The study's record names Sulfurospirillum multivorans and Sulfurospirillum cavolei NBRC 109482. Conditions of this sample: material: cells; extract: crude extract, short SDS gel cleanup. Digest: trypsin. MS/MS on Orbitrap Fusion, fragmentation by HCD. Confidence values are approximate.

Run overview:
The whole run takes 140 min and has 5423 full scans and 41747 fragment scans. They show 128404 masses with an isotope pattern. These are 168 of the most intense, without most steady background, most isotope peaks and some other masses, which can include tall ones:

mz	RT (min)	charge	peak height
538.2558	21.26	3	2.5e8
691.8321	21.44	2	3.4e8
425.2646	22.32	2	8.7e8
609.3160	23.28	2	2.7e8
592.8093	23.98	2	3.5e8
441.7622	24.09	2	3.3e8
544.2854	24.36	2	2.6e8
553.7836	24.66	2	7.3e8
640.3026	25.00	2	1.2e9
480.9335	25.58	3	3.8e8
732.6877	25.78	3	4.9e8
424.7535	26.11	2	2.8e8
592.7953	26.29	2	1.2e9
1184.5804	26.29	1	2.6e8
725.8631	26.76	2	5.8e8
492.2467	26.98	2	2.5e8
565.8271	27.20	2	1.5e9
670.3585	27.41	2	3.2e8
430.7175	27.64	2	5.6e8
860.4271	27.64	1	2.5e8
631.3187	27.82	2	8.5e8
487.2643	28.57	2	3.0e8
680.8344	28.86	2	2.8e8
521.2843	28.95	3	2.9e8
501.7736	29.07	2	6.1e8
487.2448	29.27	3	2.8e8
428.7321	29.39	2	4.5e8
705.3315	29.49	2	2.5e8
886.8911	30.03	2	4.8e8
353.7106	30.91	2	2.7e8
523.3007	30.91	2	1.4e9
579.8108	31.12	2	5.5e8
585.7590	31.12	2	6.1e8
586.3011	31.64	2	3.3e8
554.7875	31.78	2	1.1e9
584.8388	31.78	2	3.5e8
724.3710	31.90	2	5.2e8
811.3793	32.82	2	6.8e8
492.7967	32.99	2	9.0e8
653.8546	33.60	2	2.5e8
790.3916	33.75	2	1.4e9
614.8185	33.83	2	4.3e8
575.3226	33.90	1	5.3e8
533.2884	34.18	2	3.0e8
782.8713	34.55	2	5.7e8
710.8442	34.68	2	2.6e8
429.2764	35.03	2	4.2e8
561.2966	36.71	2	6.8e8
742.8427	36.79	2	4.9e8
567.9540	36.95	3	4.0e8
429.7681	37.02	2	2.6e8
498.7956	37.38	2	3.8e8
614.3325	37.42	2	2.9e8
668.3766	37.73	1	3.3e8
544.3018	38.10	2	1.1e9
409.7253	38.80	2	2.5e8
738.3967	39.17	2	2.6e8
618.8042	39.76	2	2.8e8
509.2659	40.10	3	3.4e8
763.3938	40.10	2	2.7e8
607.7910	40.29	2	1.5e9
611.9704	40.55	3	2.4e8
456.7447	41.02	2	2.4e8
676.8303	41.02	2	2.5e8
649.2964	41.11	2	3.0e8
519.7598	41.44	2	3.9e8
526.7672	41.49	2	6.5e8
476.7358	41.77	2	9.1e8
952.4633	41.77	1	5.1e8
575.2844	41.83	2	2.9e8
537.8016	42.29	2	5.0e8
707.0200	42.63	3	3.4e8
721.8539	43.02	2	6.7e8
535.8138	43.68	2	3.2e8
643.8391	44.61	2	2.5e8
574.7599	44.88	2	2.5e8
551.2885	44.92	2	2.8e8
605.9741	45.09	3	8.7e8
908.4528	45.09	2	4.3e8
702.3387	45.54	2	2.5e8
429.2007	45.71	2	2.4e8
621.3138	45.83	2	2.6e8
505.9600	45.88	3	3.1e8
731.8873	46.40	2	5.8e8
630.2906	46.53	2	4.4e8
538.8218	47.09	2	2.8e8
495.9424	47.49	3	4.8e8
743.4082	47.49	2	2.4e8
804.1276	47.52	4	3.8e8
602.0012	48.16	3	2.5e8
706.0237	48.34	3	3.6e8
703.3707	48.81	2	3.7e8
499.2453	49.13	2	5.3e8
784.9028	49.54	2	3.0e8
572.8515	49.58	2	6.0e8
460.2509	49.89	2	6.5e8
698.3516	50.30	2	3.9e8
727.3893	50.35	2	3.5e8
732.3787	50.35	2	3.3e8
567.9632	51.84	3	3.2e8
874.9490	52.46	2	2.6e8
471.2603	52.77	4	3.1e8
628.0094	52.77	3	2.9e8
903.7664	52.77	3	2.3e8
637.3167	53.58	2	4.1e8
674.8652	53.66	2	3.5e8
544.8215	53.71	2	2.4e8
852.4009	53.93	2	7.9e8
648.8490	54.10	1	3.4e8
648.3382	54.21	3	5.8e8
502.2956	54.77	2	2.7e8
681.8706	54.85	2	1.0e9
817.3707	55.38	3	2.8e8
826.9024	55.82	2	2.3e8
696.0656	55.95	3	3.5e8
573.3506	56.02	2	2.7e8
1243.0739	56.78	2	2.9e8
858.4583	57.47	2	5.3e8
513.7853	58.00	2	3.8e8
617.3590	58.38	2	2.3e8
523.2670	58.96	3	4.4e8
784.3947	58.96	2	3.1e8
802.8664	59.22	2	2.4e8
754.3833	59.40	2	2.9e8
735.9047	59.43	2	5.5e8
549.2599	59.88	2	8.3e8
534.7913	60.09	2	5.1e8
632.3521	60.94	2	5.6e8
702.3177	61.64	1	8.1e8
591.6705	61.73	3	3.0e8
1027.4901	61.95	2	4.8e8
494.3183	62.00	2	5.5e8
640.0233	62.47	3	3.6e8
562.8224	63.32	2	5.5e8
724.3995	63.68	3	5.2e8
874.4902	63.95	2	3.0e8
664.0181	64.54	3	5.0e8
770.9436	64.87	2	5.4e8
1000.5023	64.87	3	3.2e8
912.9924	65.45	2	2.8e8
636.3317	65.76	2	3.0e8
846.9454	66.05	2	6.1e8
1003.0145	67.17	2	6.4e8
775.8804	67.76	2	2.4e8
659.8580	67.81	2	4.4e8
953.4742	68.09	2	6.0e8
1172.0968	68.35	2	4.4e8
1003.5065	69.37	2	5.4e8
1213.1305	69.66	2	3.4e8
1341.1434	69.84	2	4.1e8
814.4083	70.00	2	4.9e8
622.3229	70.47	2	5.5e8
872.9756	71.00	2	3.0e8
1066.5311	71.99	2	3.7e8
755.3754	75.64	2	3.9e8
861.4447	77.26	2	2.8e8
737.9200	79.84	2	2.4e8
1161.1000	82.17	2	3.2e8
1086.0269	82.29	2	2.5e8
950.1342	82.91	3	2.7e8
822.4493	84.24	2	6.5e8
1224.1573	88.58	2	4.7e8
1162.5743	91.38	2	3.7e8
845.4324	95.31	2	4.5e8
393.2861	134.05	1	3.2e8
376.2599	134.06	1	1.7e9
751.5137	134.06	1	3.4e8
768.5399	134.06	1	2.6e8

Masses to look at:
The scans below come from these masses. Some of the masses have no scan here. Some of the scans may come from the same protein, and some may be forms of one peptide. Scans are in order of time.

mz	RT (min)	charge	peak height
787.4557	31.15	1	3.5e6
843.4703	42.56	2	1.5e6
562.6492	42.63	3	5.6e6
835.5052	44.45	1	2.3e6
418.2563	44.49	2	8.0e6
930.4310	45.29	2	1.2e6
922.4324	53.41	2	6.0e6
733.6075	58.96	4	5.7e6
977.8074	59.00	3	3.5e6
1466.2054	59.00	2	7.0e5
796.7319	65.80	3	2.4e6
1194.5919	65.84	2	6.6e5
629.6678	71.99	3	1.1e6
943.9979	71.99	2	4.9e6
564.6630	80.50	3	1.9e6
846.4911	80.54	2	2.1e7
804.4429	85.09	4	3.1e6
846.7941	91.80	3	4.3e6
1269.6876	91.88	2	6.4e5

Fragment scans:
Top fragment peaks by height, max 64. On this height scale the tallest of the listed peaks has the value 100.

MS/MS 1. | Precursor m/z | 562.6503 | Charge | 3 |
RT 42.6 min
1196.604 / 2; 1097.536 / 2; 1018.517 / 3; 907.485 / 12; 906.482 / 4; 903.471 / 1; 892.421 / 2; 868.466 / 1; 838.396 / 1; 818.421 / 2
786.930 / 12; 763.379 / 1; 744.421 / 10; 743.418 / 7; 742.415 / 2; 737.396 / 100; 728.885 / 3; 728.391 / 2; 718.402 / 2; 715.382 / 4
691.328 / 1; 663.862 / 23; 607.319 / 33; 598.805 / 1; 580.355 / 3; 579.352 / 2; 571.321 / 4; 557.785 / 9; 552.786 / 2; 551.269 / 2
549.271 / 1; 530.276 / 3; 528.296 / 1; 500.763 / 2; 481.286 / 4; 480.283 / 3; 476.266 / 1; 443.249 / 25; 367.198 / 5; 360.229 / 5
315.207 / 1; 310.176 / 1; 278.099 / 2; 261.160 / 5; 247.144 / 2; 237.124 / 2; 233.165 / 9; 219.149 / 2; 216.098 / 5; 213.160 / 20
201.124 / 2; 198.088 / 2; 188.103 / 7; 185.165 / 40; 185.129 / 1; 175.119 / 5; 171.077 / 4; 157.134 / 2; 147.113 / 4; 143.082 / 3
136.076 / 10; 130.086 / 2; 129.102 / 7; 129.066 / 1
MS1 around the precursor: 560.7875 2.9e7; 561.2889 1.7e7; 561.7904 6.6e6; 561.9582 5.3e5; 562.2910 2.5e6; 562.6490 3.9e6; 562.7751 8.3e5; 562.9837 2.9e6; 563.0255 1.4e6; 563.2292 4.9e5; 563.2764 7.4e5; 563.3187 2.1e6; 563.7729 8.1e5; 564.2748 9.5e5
Identified fragments: [(737.396, "y13++"), (185.165, "a2"), (607.319, "y11++"), (443.249, "y8++"), (663.862, "y12++"), (213.160, "b2"), (786.930, "y14++"), (557.785, "y10++"), (233.165, "int FI-CO"), (360.229, "b3"), (175.119, "y1"), (261.160, "int FI"), (571.321, "y5"), (728.885, "y13-NH3++"), (1097.536, "y10-NH3"), (728.391, "y13-H2O++"), (1196.604, "y11-NH3"), (247.144, "int VF"), (500.763, "y9++"), (219.149, "int VF-CO"), (868.466, "y8-NH3"), (598.805, "y11-NH3++"), (549.271, "y10-NH3++")]
Peptide candidates:
#1 IVFIVNDGTRPTPTR (very strong, 99%)
Protein: LarA-like N-terminal domain-containing protein (SMUL_1678, A0AA86ALC2)

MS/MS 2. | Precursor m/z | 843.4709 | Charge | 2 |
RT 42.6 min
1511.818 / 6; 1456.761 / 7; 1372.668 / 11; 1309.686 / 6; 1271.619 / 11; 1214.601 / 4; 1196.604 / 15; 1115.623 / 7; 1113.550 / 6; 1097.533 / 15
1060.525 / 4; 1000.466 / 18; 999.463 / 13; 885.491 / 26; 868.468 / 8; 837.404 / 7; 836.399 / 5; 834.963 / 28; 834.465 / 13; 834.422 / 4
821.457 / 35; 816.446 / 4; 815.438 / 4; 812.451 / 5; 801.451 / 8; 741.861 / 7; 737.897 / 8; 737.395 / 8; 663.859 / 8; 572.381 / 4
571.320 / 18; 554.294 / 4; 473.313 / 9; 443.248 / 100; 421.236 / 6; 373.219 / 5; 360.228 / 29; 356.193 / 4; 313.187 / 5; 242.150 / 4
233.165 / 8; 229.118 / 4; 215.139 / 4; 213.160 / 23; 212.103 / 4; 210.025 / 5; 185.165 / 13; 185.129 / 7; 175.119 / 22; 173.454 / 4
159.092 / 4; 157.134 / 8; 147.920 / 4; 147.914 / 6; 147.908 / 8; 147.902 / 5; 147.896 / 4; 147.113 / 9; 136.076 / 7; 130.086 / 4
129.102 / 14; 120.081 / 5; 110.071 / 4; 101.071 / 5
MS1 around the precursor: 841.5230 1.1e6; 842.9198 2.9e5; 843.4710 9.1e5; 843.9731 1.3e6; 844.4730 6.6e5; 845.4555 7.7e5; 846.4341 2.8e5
Same neutral mass as scan 1, at another charge and at about the same time. Shared peaks include scan 1's b2, b3, y1, y5, y8++, y12++ and y13++.
Identified fragments: [(443.248, "y8++"), (360.228, "b3"), (834.963, "parent-NH3++"), (885.491, "y8"), (213.160, "b2"), (175.119, "y1"), (571.320, "y5"), (1097.533, "y10-NH3"), (1196.604, "y11-NH3"), (834.465, "parent-H2O++"), (185.165, "a2"), (473.313, "b4"), (737.897, "y13++ 13C"), (868.468, "y8-NH3"), (663.859, "y12++"), (737.395, "y13++"), (801.451, "b7"), (1115.623, "b10"), (1456.761, "y13-NH3"), (1309.686, "y12-NH3"), (1511.818, "b14"), (373.219, "y3"), (120.081, "imm F"), (356.193, "y3-NH3"), (554.294, "y5-NH3"), (572.381, "b5")]
Peptide candidates:
#1 IVFIVNDGTRPTPTR (very strong, 99%)
Protein: LarA-like N-terminal domain-containing protein (SMUL_1678, A0AA86ALC2)

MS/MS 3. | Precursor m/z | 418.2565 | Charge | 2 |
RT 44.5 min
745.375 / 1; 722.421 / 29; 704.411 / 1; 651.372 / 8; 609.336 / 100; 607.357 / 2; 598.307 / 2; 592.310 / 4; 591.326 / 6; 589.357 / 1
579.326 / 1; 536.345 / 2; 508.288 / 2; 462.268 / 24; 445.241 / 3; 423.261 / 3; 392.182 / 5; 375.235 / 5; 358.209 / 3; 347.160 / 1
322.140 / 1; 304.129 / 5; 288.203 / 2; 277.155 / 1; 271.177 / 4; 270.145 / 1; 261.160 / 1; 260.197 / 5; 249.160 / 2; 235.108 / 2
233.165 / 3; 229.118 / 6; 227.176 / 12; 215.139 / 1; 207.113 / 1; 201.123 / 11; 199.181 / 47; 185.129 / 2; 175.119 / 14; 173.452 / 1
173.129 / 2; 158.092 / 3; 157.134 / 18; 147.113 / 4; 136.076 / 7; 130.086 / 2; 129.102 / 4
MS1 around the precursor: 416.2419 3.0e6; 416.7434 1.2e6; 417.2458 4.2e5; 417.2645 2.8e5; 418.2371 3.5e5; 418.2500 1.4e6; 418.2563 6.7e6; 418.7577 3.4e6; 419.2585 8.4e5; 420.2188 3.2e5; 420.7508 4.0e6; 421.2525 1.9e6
Identified fragments: [(609.336, "y5"), (199.181, "a2"), (722.421, "y6"), (462.268, "y4"), (175.119, "y1"), (227.176, "b2"), (201.123, "int SI"), (591.326, "y5-H2O"), (375.235, "y3"), (304.129, "int FSS-H2O"), (592.310, "y5-NH3"), (271.177, "y2-NH3"), (233.165, "int LF-CO"), (358.209, "y3-NH3"), (158.092, "y1-NH3"), (445.241, "y4-NH3"), (173.129, "int SI-CO"), (288.203, "y2"), (235.108, "int FS"), (207.113, "int FS-CO"), (322.140, "int FSS"), (261.160, "int LF"), (704.411, "y6-H2O")]
Peptide candidates:
#1 ILFSSIR (very strong, 99%)
Protein: Glutathionylspermidine synthetase (SMUL_0144, A0AA86AL19)

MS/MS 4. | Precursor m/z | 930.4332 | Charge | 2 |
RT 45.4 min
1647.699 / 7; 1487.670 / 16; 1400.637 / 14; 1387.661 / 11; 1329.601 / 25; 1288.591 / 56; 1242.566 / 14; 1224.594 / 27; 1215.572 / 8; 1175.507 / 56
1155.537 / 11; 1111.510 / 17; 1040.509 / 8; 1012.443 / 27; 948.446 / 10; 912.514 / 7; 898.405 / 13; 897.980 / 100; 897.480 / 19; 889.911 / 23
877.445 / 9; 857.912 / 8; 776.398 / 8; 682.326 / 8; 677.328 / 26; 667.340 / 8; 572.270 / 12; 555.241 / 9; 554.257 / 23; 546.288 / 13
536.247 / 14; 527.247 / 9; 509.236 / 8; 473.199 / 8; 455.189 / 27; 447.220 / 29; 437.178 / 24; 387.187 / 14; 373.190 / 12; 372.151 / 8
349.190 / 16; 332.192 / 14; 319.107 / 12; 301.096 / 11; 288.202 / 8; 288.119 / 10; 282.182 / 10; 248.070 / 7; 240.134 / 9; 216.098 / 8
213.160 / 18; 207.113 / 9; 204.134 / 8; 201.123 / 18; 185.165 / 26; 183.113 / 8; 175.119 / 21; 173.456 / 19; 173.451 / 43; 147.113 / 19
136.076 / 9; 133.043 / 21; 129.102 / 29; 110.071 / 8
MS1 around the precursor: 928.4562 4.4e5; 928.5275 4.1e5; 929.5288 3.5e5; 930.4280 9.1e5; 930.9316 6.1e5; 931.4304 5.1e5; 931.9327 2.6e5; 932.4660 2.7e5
Identified fragments: [(1288.591, "y11"), (1175.507, "y10"), (129.102, "y1-H2O"), (455.189, "b5-H2O"), (1224.594, "y11-CH4SO"), (1012.443, "y9"), (554.257, "b6-H2O"), (147.113, "y1"), (201.123, "y2-NH3"), (1111.510, "y10-CH4SO"), (349.190, "y3"), (898.405, "y8"), (572.270, "b6"), (1387.661, "y12"), (948.446, "y9-CH4SO"), (136.076, "imm Y"), (555.241, "b6-NH3"), (667.340, "b7-H2O"), (682.326, "y6"), (473.199, "b5"), (372.151, "b4")]
Peptide candidates:
#1 EGANTVIYNTDM[+15.9949]SVMAK (strong, 95%)
Protein: Glutathionylspermidine synthetase (SMUL_0144, A0AA86AL19)

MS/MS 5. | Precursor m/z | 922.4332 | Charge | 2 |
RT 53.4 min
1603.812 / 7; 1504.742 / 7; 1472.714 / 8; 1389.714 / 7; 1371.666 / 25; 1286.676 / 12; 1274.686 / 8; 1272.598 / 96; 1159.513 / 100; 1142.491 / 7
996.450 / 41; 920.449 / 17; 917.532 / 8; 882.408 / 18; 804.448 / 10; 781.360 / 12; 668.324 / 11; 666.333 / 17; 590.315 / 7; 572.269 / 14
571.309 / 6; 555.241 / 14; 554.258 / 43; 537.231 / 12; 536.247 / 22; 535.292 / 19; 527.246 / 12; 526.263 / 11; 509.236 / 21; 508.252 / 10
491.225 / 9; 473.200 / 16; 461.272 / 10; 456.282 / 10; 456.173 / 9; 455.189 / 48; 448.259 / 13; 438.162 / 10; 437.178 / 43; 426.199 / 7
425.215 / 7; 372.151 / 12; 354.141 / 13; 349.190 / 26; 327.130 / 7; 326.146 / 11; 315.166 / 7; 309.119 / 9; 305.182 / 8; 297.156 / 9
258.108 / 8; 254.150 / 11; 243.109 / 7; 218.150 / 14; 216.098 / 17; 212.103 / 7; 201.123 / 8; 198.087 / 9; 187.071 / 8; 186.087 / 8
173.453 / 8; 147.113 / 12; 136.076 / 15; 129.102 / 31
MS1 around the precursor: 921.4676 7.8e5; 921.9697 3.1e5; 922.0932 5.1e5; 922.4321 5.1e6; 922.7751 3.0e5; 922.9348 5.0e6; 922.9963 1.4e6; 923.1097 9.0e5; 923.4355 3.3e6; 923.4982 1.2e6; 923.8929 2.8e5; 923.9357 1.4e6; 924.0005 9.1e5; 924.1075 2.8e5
Compared with scan 4, the neutral mass is about 16.00 Da lighter. The peaks in common include scan 4's b4, b5, b6, y1 and y3. Moved by the same mass: scan 4's y6 to 666.333, y8 to 882.408, y9 to 996.450, y10 to 1159.513, y11 to 1272.598.
Identified fragments: [(1159.513, "y10"), (1272.598, "y11"), (455.189, "b5-H2O"), (554.258, "b6-H2O"), (996.450, "y9"), (129.102, "y1-H2O"), (349.190, "y3"), (1371.666, "y12"), (535.292, "y5"), (882.408, "y8"), (666.333, "y6"), (216.098, "int NT"), (473.200, "b5"), (136.076, "imm Y"), (218.150, "y2"), (555.241, "b6-NH3"), (572.269, "b6"), (448.259, "y4"), (354.141, "b4-H2O"), (781.360, "y7"), (372.151, "b4"), (147.113, "y1"), (668.324, "b7-NH3"), (198.087, "int NT-H2O"), (456.173, "b5-NH3"), (297.156, "int NTV-H2O"), (186.087, "int AN"), (1472.714, "y13"), (258.108, "b3"), (201.123, "y2-NH3"), (187.071, "b2"), (1142.491, "y10-NH3"), (315.166, "int NTV"), (243.109, "int GAN")]
Peptide candidates:
#1 EGANTVIYNTDMSVMAK (very strong, 99%)
Protein: Glutathionylspermidine synthetase (SMUL_0144, A0AA86AL19)

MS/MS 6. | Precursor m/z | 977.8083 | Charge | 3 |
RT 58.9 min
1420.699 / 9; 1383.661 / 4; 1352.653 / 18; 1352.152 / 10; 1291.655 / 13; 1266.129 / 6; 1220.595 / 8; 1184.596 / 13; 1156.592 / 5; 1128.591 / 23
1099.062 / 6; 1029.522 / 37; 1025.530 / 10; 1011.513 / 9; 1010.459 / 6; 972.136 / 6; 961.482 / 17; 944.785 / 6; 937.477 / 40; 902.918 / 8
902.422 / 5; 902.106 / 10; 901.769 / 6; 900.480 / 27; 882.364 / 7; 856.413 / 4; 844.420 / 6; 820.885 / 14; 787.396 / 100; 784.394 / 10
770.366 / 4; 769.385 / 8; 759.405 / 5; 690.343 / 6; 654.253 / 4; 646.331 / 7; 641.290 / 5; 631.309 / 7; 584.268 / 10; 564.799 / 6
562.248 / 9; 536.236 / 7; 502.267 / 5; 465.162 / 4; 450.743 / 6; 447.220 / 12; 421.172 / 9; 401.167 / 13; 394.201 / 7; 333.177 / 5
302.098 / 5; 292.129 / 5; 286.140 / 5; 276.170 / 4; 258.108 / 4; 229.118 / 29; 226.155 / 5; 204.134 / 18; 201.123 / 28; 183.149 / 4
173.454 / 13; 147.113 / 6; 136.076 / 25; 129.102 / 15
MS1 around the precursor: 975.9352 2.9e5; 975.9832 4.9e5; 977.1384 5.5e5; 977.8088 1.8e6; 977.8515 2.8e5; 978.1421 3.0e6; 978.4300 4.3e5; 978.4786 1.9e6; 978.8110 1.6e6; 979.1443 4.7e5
Identified fragments: [(787.396, "y7"), (1029.522, "y9"), (229.118, "b2"), (201.123, "a2"), (900.480, "y8"), (136.076, "imm Y"), (1128.591, "y10"), (204.134, "y2"), (1352.653, "y23++ 13C"), (961.482, "y16++"), (129.102, "y1-H2O"), (820.885, "b14++"), (1291.655, "y11"), (1184.596, "y20++"), (401.167, "b4"), (447.220, "y4"), (902.106, "y23+++ 13C"), (584.268, "int PKDNE"), (1025.530, "y17++"), (1352.152, "y23++"), (562.248, "y5"), (1420.699, "y12"), (1011.513, "y9-H2O"), (421.172, "int YQE"), (902.918, "b15++ 13C"), (1220.595, "b11"), (769.385, "y7-H2O"), (646.331, "y11++"), (631.309, "int PIYQE"), (394.201, "y7++"), (882.364, "b8"), (972.136, "parent-NH3+++"), (1266.129, "y21++"), (1010.459, "b9"), (564.799, "y10++"), (944.785, "y24+++"), (901.769, "y23+++"), (147.113, "y1"), (1099.062, "y18++"), (690.343, "y6"), (450.743, "y8++"), (641.290, "int PKDNEG"), (292.129, "int YQ"), (286.140, "b3"), (226.155, "int KP"), (502.267, "int PIYQ"), (902.422, "b15++"), (302.098, "int EGD"), (333.177, "y3"), (276.170, "int FK"), (770.366, "y7-NH3"), (1383.661, "b12"), (258.108, "int QE"), (856.413, "y14++"), (465.162, "int EGDY")]
Peptide candidates:
#1 VEGDYGNFKPIYQEYVELPKDNEGK (very strong, 99%)
Protein: Glutathionylspermidine synthetase (SMUL_0144, A0AA86AL19)

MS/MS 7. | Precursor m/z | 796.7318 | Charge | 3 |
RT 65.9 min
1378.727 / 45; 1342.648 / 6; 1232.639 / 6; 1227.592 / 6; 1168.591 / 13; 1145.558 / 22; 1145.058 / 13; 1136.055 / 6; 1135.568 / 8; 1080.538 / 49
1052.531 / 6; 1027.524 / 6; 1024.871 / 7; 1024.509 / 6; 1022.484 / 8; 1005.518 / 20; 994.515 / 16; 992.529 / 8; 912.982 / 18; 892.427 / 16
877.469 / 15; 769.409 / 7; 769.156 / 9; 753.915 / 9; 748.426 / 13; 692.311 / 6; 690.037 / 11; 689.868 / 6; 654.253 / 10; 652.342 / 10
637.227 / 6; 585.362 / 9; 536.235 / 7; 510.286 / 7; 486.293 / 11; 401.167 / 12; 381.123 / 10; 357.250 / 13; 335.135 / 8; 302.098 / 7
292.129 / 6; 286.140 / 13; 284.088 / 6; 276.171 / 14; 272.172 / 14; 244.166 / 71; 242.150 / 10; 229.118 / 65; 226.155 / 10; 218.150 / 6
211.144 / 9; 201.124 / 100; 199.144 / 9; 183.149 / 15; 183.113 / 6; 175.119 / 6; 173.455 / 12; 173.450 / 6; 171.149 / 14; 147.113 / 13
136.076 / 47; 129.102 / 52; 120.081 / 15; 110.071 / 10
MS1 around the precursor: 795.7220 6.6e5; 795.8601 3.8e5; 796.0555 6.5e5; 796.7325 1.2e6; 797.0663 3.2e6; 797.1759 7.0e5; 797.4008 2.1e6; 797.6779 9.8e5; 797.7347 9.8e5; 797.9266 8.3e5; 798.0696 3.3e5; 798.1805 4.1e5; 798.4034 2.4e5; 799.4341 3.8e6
Against scan 6, the neutral mass is about 543.23 Da lighter. The peaks in common include that scan's b2, b3, b4 and y1. Shifted by that mass: scan 6's y7 to 244.166 (y2 here), y8 to 357.250 (y3 here), y9 to 486.293 (y4 here), y10 to 585.362 (y5 here), y11 to 748.426 (y6 here).
Identified fragments: [(201.124, "a2"), (244.166, "y2"), (229.118, "b2"), (129.102, "y1-H2O"), (1080.538, "y18++"), (136.076, "imm Y"), (1378.727, "y11"), (1145.558, "y19++ 13C"), (1005.518, "y8"), (912.982, "y15++"), (994.515, "y16++"), (120.081, "imm F"), (877.469, "y7"), (183.149, "int PI-CO"), (276.171, "int FK"), (357.250, "y3"), (748.426, "y6"), (286.140, "b3"), (1168.591, "y9"), (147.113, "y1"), (1145.058, "y19++"), (401.167, "b4"), (486.293, "y4"), (226.155, "y2-H2O"), (585.362, "y5"), (753.915, "y12++"), (211.144, "int PI"), (335.135, "int YGN"), (302.098, "int EGD"), (689.868, "y11++"), (292.129, "int YQ"), (284.088, "int EGD-H2O"), (1136.055, "y19-H2O++")]
Peptide candidates:
#1 VEGDYGNFKPIYQEYVELPK (very strong, 99%)
Protein: Glutathionylspermidine synthetase (SMUL_0144, A0AA86AL19)

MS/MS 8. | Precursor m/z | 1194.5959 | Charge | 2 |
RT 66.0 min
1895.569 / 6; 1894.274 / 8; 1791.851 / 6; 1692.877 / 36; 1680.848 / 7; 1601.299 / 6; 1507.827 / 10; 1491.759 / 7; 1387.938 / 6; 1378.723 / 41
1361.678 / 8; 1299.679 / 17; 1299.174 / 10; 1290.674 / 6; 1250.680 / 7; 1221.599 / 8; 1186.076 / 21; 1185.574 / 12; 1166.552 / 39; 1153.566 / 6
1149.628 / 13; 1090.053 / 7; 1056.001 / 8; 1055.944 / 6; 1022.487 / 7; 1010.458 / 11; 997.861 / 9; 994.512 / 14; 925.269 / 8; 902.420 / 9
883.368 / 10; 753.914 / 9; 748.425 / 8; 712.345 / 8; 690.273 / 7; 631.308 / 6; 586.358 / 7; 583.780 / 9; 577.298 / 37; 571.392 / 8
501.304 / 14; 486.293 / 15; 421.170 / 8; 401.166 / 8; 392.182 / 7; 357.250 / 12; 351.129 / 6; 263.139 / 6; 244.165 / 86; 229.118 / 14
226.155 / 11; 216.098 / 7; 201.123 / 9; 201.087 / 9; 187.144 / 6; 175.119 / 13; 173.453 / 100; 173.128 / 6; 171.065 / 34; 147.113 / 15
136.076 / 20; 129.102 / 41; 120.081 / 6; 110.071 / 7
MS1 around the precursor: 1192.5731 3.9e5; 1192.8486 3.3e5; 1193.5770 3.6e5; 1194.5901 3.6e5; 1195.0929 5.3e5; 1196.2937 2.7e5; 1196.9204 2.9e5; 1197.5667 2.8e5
Same neutral mass as scan 7, in a different charge state and at about the same time. Shared peaks include scan 7's y1, y2, y3, y4, y6, y11, y12++ and y16++.
Identified fragments: [(244.165, "y2"), (129.102, "y1-H2O"), (1378.723, "y11"), (1186.076, "parent-NH3++"), (136.076, "imm Y"), (486.293, "y4"), (147.113, "y1"), (229.118, "b2"), (994.512, "y16++"), (357.250, "y3"), (226.155, "y2-H2O"), (1010.458, "b9"), (201.123, "a2"), (902.420, "b15++"), (753.914, "y12++"), (401.166, "b4"), (748.425, "y6"), (421.170, "int YQE"), (392.182, "int EYV"), (631.308, "int PIYQE"), (120.081, "imm F")]
Peptide candidates:
#1 VEGDYGNFKPIYQEYVELPK (very strong, 99%)
Protein: Glutathionylspermidine synthetase (SMUL_0144, A0AA86AL19)

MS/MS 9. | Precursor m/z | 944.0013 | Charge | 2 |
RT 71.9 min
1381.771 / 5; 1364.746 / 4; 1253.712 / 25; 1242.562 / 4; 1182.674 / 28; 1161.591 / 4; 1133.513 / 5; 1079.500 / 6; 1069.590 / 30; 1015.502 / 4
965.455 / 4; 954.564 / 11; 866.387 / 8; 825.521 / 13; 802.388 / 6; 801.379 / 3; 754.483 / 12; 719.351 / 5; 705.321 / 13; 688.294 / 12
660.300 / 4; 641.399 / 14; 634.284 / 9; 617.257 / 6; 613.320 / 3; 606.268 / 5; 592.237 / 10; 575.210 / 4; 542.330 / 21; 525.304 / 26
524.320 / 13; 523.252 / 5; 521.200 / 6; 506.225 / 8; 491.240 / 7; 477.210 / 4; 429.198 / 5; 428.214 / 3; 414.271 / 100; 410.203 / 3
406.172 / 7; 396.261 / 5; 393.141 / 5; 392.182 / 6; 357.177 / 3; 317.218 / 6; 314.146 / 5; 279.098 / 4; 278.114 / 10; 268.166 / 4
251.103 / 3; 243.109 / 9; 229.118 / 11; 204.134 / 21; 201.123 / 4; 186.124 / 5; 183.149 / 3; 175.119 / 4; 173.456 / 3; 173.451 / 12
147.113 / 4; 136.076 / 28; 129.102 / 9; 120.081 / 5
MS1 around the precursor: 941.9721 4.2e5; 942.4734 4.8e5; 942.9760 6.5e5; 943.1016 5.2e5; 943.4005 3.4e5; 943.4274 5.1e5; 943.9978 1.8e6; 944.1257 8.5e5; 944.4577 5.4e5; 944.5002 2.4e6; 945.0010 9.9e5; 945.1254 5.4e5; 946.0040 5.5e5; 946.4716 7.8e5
Identified fragments: [(414.271, "y4"), (1069.590, "y10"), (1182.674, "y11"), (136.076, "imm Y"), (525.304, "y5-NH3"), (1253.712, "y12"), (542.330, "y5"), (204.134, "y2"), (641.399, "y6"), (705.321, "b6"), (825.521, "y8"), (754.483, "y7"), (688.294, "b6-NH3"), (954.564, "y9"), (229.118, "b2"), (278.114, "int YN"), (243.109, "int NQ"), (129.102, "y1-H2O"), (634.284, "b5"), (506.225, "b4"), (406.172, "int YNQ"), (617.257, "b5-NH3"), (521.200, "int DYNQ"), (392.182, "b3"), (317.218, "y3"), (1133.513, "b10"), (314.146, "int NQA"), (396.261, "y4-H2O"), (393.141, "int DYN"), (1381.771, "y13"), (429.198, "int ALDE"), (186.124, "y2-H2O"), (1364.746, "y13-NH3"), (268.166, "int PLG"), (279.098, "int DY"), (201.123, "a2"), (147.113, "y1"), (477.210, "int YNQA"), (251.103, "int DY-CO"), (428.214, "int QALD"), (801.379, "b7-NH3")]
Peptide candidates:
#1 IDYNQALDEALVQPLGK (very strong, 99%)
Protein: LarA-like N-terminal domain-containing protein (SMUL_1678, A0AA86ALC2)
Likely also present: TGKQEVNSFVALGADAYNVM[+15.9949]LDAMNR, 3+, precursor 944.12. Ions: y1 175.119, y4 491.240, y5 606.268, y6 719.351, y7 866.387, y8 965.455, y9 1079.500, b11 1161.591, y10 1242.562

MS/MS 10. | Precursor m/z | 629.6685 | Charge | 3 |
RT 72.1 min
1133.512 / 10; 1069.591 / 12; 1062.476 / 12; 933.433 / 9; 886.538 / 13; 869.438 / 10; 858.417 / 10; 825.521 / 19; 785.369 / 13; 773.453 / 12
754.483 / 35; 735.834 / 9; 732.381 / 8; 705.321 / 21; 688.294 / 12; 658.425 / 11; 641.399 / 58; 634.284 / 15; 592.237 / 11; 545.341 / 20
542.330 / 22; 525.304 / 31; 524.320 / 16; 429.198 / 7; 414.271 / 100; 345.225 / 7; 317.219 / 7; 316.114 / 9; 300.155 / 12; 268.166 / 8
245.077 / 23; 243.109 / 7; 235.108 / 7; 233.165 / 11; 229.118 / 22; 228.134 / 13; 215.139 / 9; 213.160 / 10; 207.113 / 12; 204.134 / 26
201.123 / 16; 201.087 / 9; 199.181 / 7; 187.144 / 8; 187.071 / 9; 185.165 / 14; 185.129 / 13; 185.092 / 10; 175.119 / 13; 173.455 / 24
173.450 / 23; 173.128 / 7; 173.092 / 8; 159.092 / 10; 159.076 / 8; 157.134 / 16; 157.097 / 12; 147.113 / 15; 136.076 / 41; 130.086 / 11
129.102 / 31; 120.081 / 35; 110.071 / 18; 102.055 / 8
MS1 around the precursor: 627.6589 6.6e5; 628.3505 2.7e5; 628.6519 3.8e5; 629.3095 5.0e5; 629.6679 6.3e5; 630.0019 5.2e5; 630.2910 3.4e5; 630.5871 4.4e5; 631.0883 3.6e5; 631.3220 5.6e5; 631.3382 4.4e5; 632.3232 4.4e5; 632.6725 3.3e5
The same neutral mass as scan 9, in a different charge state and at about the same time. Shared peaks include that scan's y2, y3, y4, y5, y6, y7, y8 and y10.
Identified fragments: [(414.271, "y4"), (641.399, "y6"), (136.076, "imm Y"), (754.483, "y7"), (129.102, "y1-H2O"), (525.304, "y5-NH3"), (204.134, "y2"), (245.077, "int DE"), (229.118, "b2"), (542.330, "y5"), (705.321, "b6"), (825.521, "y8"), (201.123, "a2"), (157.134, "int AL-CO"), (634.284, "b5"), (147.113, "y1"), (185.165, "int LV-CO"), (185.129, "int AL"), (228.134, "int VQ"), (1069.591, "y10"), (300.155, "int ALD"), (688.294, "b6-NH3"), (1062.476, "b9"), (130.086, "y1-NH3"), (1133.512, "b10"), (213.160, "int LV"), (316.114, "int DEA"), (933.433, "b8"), (201.087, "int EA"), (173.092, "int EA-CO"), (102.055, "imm E"), (268.166, "int PLG"), (429.198, "int ALDE"), (243.109, "int NQ"), (317.219, "y3")]
Peptide candidates:
#1 IDYNQALDEALVQPLGK (very strong, 99%)
Protein: LarA-like N-terminal domain-containing protein (SMUL_1678, A0AA86ALC2)

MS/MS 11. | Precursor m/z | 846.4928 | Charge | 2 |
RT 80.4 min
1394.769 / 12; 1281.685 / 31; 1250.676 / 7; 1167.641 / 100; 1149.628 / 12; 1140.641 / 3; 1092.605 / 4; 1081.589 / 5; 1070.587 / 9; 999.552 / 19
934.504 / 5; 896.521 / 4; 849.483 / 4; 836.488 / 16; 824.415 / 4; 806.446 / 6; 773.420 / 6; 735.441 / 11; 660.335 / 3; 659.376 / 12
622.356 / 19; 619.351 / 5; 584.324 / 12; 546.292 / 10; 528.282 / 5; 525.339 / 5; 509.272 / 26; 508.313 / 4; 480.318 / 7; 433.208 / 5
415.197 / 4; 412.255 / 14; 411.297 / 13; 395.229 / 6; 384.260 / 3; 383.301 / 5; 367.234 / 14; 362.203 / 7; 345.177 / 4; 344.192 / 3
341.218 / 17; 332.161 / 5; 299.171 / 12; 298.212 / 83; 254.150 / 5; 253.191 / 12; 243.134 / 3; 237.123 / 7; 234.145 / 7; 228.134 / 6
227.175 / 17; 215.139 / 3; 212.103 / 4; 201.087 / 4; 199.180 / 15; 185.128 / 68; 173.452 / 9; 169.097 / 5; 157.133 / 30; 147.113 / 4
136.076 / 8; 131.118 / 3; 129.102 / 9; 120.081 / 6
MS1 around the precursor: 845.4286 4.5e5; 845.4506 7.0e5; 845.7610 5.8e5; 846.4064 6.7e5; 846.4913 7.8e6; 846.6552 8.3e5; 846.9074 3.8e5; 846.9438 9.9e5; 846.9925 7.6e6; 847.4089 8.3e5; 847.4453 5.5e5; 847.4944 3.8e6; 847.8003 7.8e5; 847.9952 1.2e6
Identified fragments: [(1167.641, "y10"), (298.212, "b3"), (185.128, "b2"), (1281.685, "y11"), (157.133, "a2"), (509.272, "y4"), (999.552, "y8"), (622.356, "y5"), (341.218, "int ILN"), (227.175, "int II"), (836.488, "y7"), (199.180, "int II-CO"), (411.297, "b4"), (659.376, "int PAYTLL"), (1394.769, "y12"), (584.324, "y10++"), (1149.628, "y10-H2O"), (735.441, "y6"), (546.292, "int PAYTL"), (129.102, "y1-H2O"), (1070.587, "y9"), (136.076, "imm Y"), (362.203, "y3"), (234.145, "y2"), (228.134, "int LN"), (120.081, "imm F"), (525.339, "b5"), (433.208, "int PAYT"), (383.301, "a4"), (169.097, "int PA"), (332.161, "int PAY"), (147.113, "y1"), (508.313, "b5-NH3"), (345.177, "y3-NH3"), (212.103, "int NP"), (344.192, "y3-H2O"), (215.139, "int TL")]
Peptide candidates:
#1 AIILNPAYTLLFQSK (very strong, 99%)
Protein: Glutathionylspermidine synthetase (SMUL_0144, A0AA86AL19)

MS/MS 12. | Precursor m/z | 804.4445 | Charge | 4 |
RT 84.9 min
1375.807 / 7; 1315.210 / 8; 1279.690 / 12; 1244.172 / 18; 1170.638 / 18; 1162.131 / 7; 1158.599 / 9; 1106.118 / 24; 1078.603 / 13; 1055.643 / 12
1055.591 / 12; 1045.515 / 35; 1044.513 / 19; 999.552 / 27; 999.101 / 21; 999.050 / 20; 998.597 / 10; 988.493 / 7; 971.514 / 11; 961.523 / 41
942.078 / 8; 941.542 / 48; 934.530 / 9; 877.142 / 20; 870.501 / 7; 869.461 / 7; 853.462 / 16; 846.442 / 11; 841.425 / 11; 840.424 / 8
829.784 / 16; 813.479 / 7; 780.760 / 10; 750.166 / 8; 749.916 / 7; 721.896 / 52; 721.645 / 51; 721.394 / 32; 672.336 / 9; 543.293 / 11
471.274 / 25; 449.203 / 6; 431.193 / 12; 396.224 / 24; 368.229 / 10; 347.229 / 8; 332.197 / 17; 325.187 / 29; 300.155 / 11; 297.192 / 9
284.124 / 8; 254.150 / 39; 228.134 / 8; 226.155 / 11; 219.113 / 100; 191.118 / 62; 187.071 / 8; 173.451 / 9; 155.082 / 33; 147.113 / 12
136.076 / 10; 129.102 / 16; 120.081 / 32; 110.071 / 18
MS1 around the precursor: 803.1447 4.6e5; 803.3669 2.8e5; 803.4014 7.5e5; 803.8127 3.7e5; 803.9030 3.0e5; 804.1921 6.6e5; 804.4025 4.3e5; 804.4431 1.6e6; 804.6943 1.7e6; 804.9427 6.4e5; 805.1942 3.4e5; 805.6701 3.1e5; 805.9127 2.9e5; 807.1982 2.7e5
Identified fragments: [(219.113, "b2"), (191.118, "a2"), (721.896, "y27++++ 13C2"), (721.645, "y27++++ 13C"), (941.542, "y9"), (961.523, "y27+++"), (254.150, "int PGV"), (155.082, "int PG"), (120.081, "imm F"), (721.394, "y27++++"), (325.187, "int PGVA"), (999.552, "y18++ 13C"), (471.274, "y9++"), (1106.118, "y20++"), (396.224, "int PGVAA"), (999.050, "y18++"), (877.142, "y24+++"), (1170.638, "y21++"), (110.071, "imm H"), (1244.172, "y22++"), (332.197, "b3"), (129.102, "y1-H2O"), (853.462, "y23+++"), (829.784, "y22+++"), (1078.603, "y10"), (147.113, "y1"), (1279.690, "y23++"), (1055.591, "y19++"), (543.293, "int PGVAAF"), (780.760, "y21+++"), (934.530, "y17++"), (1315.210, "y24++"), (347.229, "y3"), (228.134, "int GVA"), (1162.131, "y21-NH3++"), (870.501, "y16++"), (813.479, "y15++"), (1375.807, "y13"), (449.203, "int AFET")]
Peptide candidates:
#1 AFLPGVAAFETIEQNHLLALHPNAQALSLK selected as M+1 (very strong, 99%)
Protein: LarA-like N-terminal domain-containing protein (SMUL_1678, A0AA86ALC2)

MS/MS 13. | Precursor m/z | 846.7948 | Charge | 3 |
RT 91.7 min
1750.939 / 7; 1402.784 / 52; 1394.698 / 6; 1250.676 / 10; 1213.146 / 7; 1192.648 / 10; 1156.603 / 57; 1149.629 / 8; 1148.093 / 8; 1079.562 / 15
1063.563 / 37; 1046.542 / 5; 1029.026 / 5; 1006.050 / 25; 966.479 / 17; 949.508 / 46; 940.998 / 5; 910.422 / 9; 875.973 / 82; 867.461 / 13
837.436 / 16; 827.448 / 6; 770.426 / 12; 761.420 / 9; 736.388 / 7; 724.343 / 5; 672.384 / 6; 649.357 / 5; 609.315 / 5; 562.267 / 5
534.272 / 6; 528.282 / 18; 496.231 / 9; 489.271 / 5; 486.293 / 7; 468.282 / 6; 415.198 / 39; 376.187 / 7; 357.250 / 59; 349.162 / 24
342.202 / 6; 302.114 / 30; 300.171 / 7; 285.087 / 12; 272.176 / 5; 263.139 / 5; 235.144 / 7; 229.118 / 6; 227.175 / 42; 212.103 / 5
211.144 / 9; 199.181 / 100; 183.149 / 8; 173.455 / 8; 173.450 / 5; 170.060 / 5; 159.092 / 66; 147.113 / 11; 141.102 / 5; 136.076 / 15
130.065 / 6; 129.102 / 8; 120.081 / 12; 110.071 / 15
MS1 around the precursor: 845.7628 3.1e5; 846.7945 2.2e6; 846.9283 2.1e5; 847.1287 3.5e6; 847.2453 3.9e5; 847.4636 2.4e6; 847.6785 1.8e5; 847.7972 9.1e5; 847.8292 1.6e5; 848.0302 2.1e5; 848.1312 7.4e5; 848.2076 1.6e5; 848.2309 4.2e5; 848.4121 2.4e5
Identified fragments: [(199.181, "a2"), (875.973, "y15++"), (159.092, "imm W"), (357.250, "y3"), (1156.603, "y19++"), (1402.784, "y12"), (949.508, "y16++"), (227.175, "b2"), (415.198, "int LWD"), (1063.563, "y18++"), (302.114, "int WD"), (1006.050, "y17++"), (349.162, "int PNH"), (528.282, "b4"), (966.479, "y8"), (837.436, "y7"), (110.071, "imm H"), (1079.562, "y9"), (136.076, "imm Y"), (770.426, "y13++"), (120.081, "imm F"), (147.113, "y1"), (1192.648, "y10"), (761.420, "y13-H2O++"), (211.144, "int PL"), (496.231, "int FPNH"), (129.102, "y1-H2O"), (183.149, "int PL-CO"), (1148.093, "y19-NH3++"), (1750.939, "y15"), (300.171, "int LW"), (736.388, "y6"), (486.293, "y4"), (1213.146, "y20++"), (376.187, "int DLF"), (827.448, "y14++"), (468.282, "y4-H2O"), (229.118, "int DL"), (672.384, "int PNHPLL"), (272.176, "int LW-CO"), (212.103, "int PN"), (562.267, "int WDLF"), (649.357, "y5"), (940.998, "y16-NH3++")]
Peptide candidates:
#1 ILWDLFPNHPLLLETSYEPLK (very strong, 99%)
Protein: Glutathionylspermidine synthetase (SMUL_0144, A0AA86AL19)

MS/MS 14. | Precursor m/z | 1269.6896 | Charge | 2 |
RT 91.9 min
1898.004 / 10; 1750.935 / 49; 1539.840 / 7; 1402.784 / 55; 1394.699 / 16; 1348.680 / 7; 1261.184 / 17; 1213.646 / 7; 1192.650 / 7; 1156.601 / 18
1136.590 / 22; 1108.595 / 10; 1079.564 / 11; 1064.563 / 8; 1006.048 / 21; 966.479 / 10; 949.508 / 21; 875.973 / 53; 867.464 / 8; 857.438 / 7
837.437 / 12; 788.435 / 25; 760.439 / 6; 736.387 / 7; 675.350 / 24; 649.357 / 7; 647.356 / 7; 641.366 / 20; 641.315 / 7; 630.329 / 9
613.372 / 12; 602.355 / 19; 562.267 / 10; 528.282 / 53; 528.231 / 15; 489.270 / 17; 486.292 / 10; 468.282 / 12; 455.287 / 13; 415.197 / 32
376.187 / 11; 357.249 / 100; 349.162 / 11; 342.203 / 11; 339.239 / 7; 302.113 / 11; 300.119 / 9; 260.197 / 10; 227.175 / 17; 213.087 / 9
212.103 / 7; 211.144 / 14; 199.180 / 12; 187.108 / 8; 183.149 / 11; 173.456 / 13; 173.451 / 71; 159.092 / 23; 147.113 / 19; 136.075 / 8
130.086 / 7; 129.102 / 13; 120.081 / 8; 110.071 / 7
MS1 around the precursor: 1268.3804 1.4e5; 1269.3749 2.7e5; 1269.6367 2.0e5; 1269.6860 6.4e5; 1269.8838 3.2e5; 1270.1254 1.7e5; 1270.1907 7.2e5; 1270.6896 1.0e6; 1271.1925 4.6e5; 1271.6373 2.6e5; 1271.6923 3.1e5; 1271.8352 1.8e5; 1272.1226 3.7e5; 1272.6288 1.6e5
Same neutral mass as scan 13, at another charge and at about the same time. Shared peaks include scan 13's y9, y10, y12, y15, y15++, y16++, y17++ and y19++.
Identified fragments: [(357.249, "y3"), (1402.784, "y12"), (875.973, "y15++"), (528.282, "b4"), (1750.935, "y15"), (415.197, "int LWD"), (788.435, "b6"), (159.092, "imm W"), (1136.590, "b9"), (949.508, "y16++"), (1006.048, "y17++"), (641.366, "b5"), (147.113, "y1"), (1156.601, "y19++"), (227.175, "b2"), (1261.184, "parent-NH3++"), (211.144, "int PL"), (129.102, "y1-H2O"), (613.372, "a5"), (199.180, "a2"), (837.437, "y7"), (468.282, "y4-H2O"), (376.187, "int DLF"), (183.149, "int PL-CO"), (302.113, "int WD"), (1079.564, "y9"), (349.162, "int PNH"), (966.479, "y8"), (1108.595, "a9"), (486.292, "y4"), (260.197, "y2"), (1898.004, "y16"), (562.267, "int WDLF"), (136.075, "imm Y"), (120.081, "imm F"), (110.071, "imm H"), (130.086, "y1-NH3"), (1192.650, "y10"), (339.239, "y3-H2O"), (736.387, "y6"), (1539.840, "y13"), (649.357, "y5"), (212.103, "int PN"), (760.439, "a6")]
Peptide candidates:
#1 ILWDLFPNHPLLLETSYEPLK (very strong, 99%)
Protein: Glutathionylspermidine synthetase (SMUL_0144, A0AA86AL19)

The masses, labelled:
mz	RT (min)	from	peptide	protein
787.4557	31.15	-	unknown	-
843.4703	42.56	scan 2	IVFIVNDGTRPTPTR	LarA-like N-terminal domain-containing protein (A0AA86ALC2)
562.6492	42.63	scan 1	IVFIVNDGTRPTPTR	LarA-like N-terminal domain-containing protein (A0AA86ALC2)
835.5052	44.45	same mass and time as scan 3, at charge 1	ILFSSIR	Glutathionylspermidine synthetase (A0AA86AL19)
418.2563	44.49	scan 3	ILFSSIR	Glutathionylspermidine synthetase (A0AA86AL19)
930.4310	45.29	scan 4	EGANTVIYNTDM[+15.9949]SVMAK	Glutathionylspermidine synthetase (A0AA86AL19)
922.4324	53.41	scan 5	EGANTVIYNTDMSVMAK	Glutathionylspermidine synthetase (A0AA86AL19)
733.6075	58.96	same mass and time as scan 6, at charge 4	VEGDYGNFKPIYQEYVELPKDNEGK	Glutathionylspermidine synthetase (A0AA86AL19)
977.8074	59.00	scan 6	VEGDYGNFKPIYQEYVELPKDNEGK	Glutathionylspermidine synthetase (A0AA86AL19)
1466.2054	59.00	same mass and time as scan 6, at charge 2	VEGDYGNFKPIYQEYVELPKDNEGK	Glutathionylspermidine synthetase (A0AA86AL19)
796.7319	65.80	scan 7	VEGDYGNFKPIYQEYVELPK	Glutathionylspermidine synthetase (A0AA86AL19)
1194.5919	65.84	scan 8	VEGDYGNFKPIYQEYVELPK	Glutathionylspermidine synthetase (A0AA86AL19)
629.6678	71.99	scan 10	IDYNQALDEALVQPLGK	LarA-like N-terminal domain-containing protein (A0AA86ALC2)
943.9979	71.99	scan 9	IDYNQALDEALVQPLGK	LarA-like N-terminal domain-containing protein (A0AA86ALC2)
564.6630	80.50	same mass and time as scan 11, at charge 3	AIILNPAYTLLFQSK	Glutathionylspermidine synthetase (A0AA86AL19)
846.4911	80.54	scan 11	AIILNPAYTLLFQSK	Glutathionylspermidine synthetase (A0AA86AL19)
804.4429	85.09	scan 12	AFLPGVAAFETIEQNHLLALHPNAQALSLK selected as M+1	LarA-like N-terminal domain-containing protein (A0AA86ALC2)
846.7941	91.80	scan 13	ILWDLFPNHPLLLETSYEPLK	Glutathionylspermidine synthetase (A0AA86AL19)
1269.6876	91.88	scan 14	ILWDLFPNHPLLLETSYEPLK	Glutathionylspermidine synthetase (A0AA86AL19)

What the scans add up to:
- Scans 1, 2, 9, 10 and 12: 3 peptides of LarA-like N-terminal domain-containing protein (SMUL_1678, A0AA86ALC2). These scans cover residues 34-50, 63-77 and 181-210 of its 419 residues.
- Scans 3, 4, 5, 6, 7, 8, 11, 13 and 14: 6 peptides of Glutathionylspermidine synthetase (SMUL_0144, A0AA86AL19). These scans cover residues 179-185, 262-276, 281-301 and 314-355 of its 392 residues.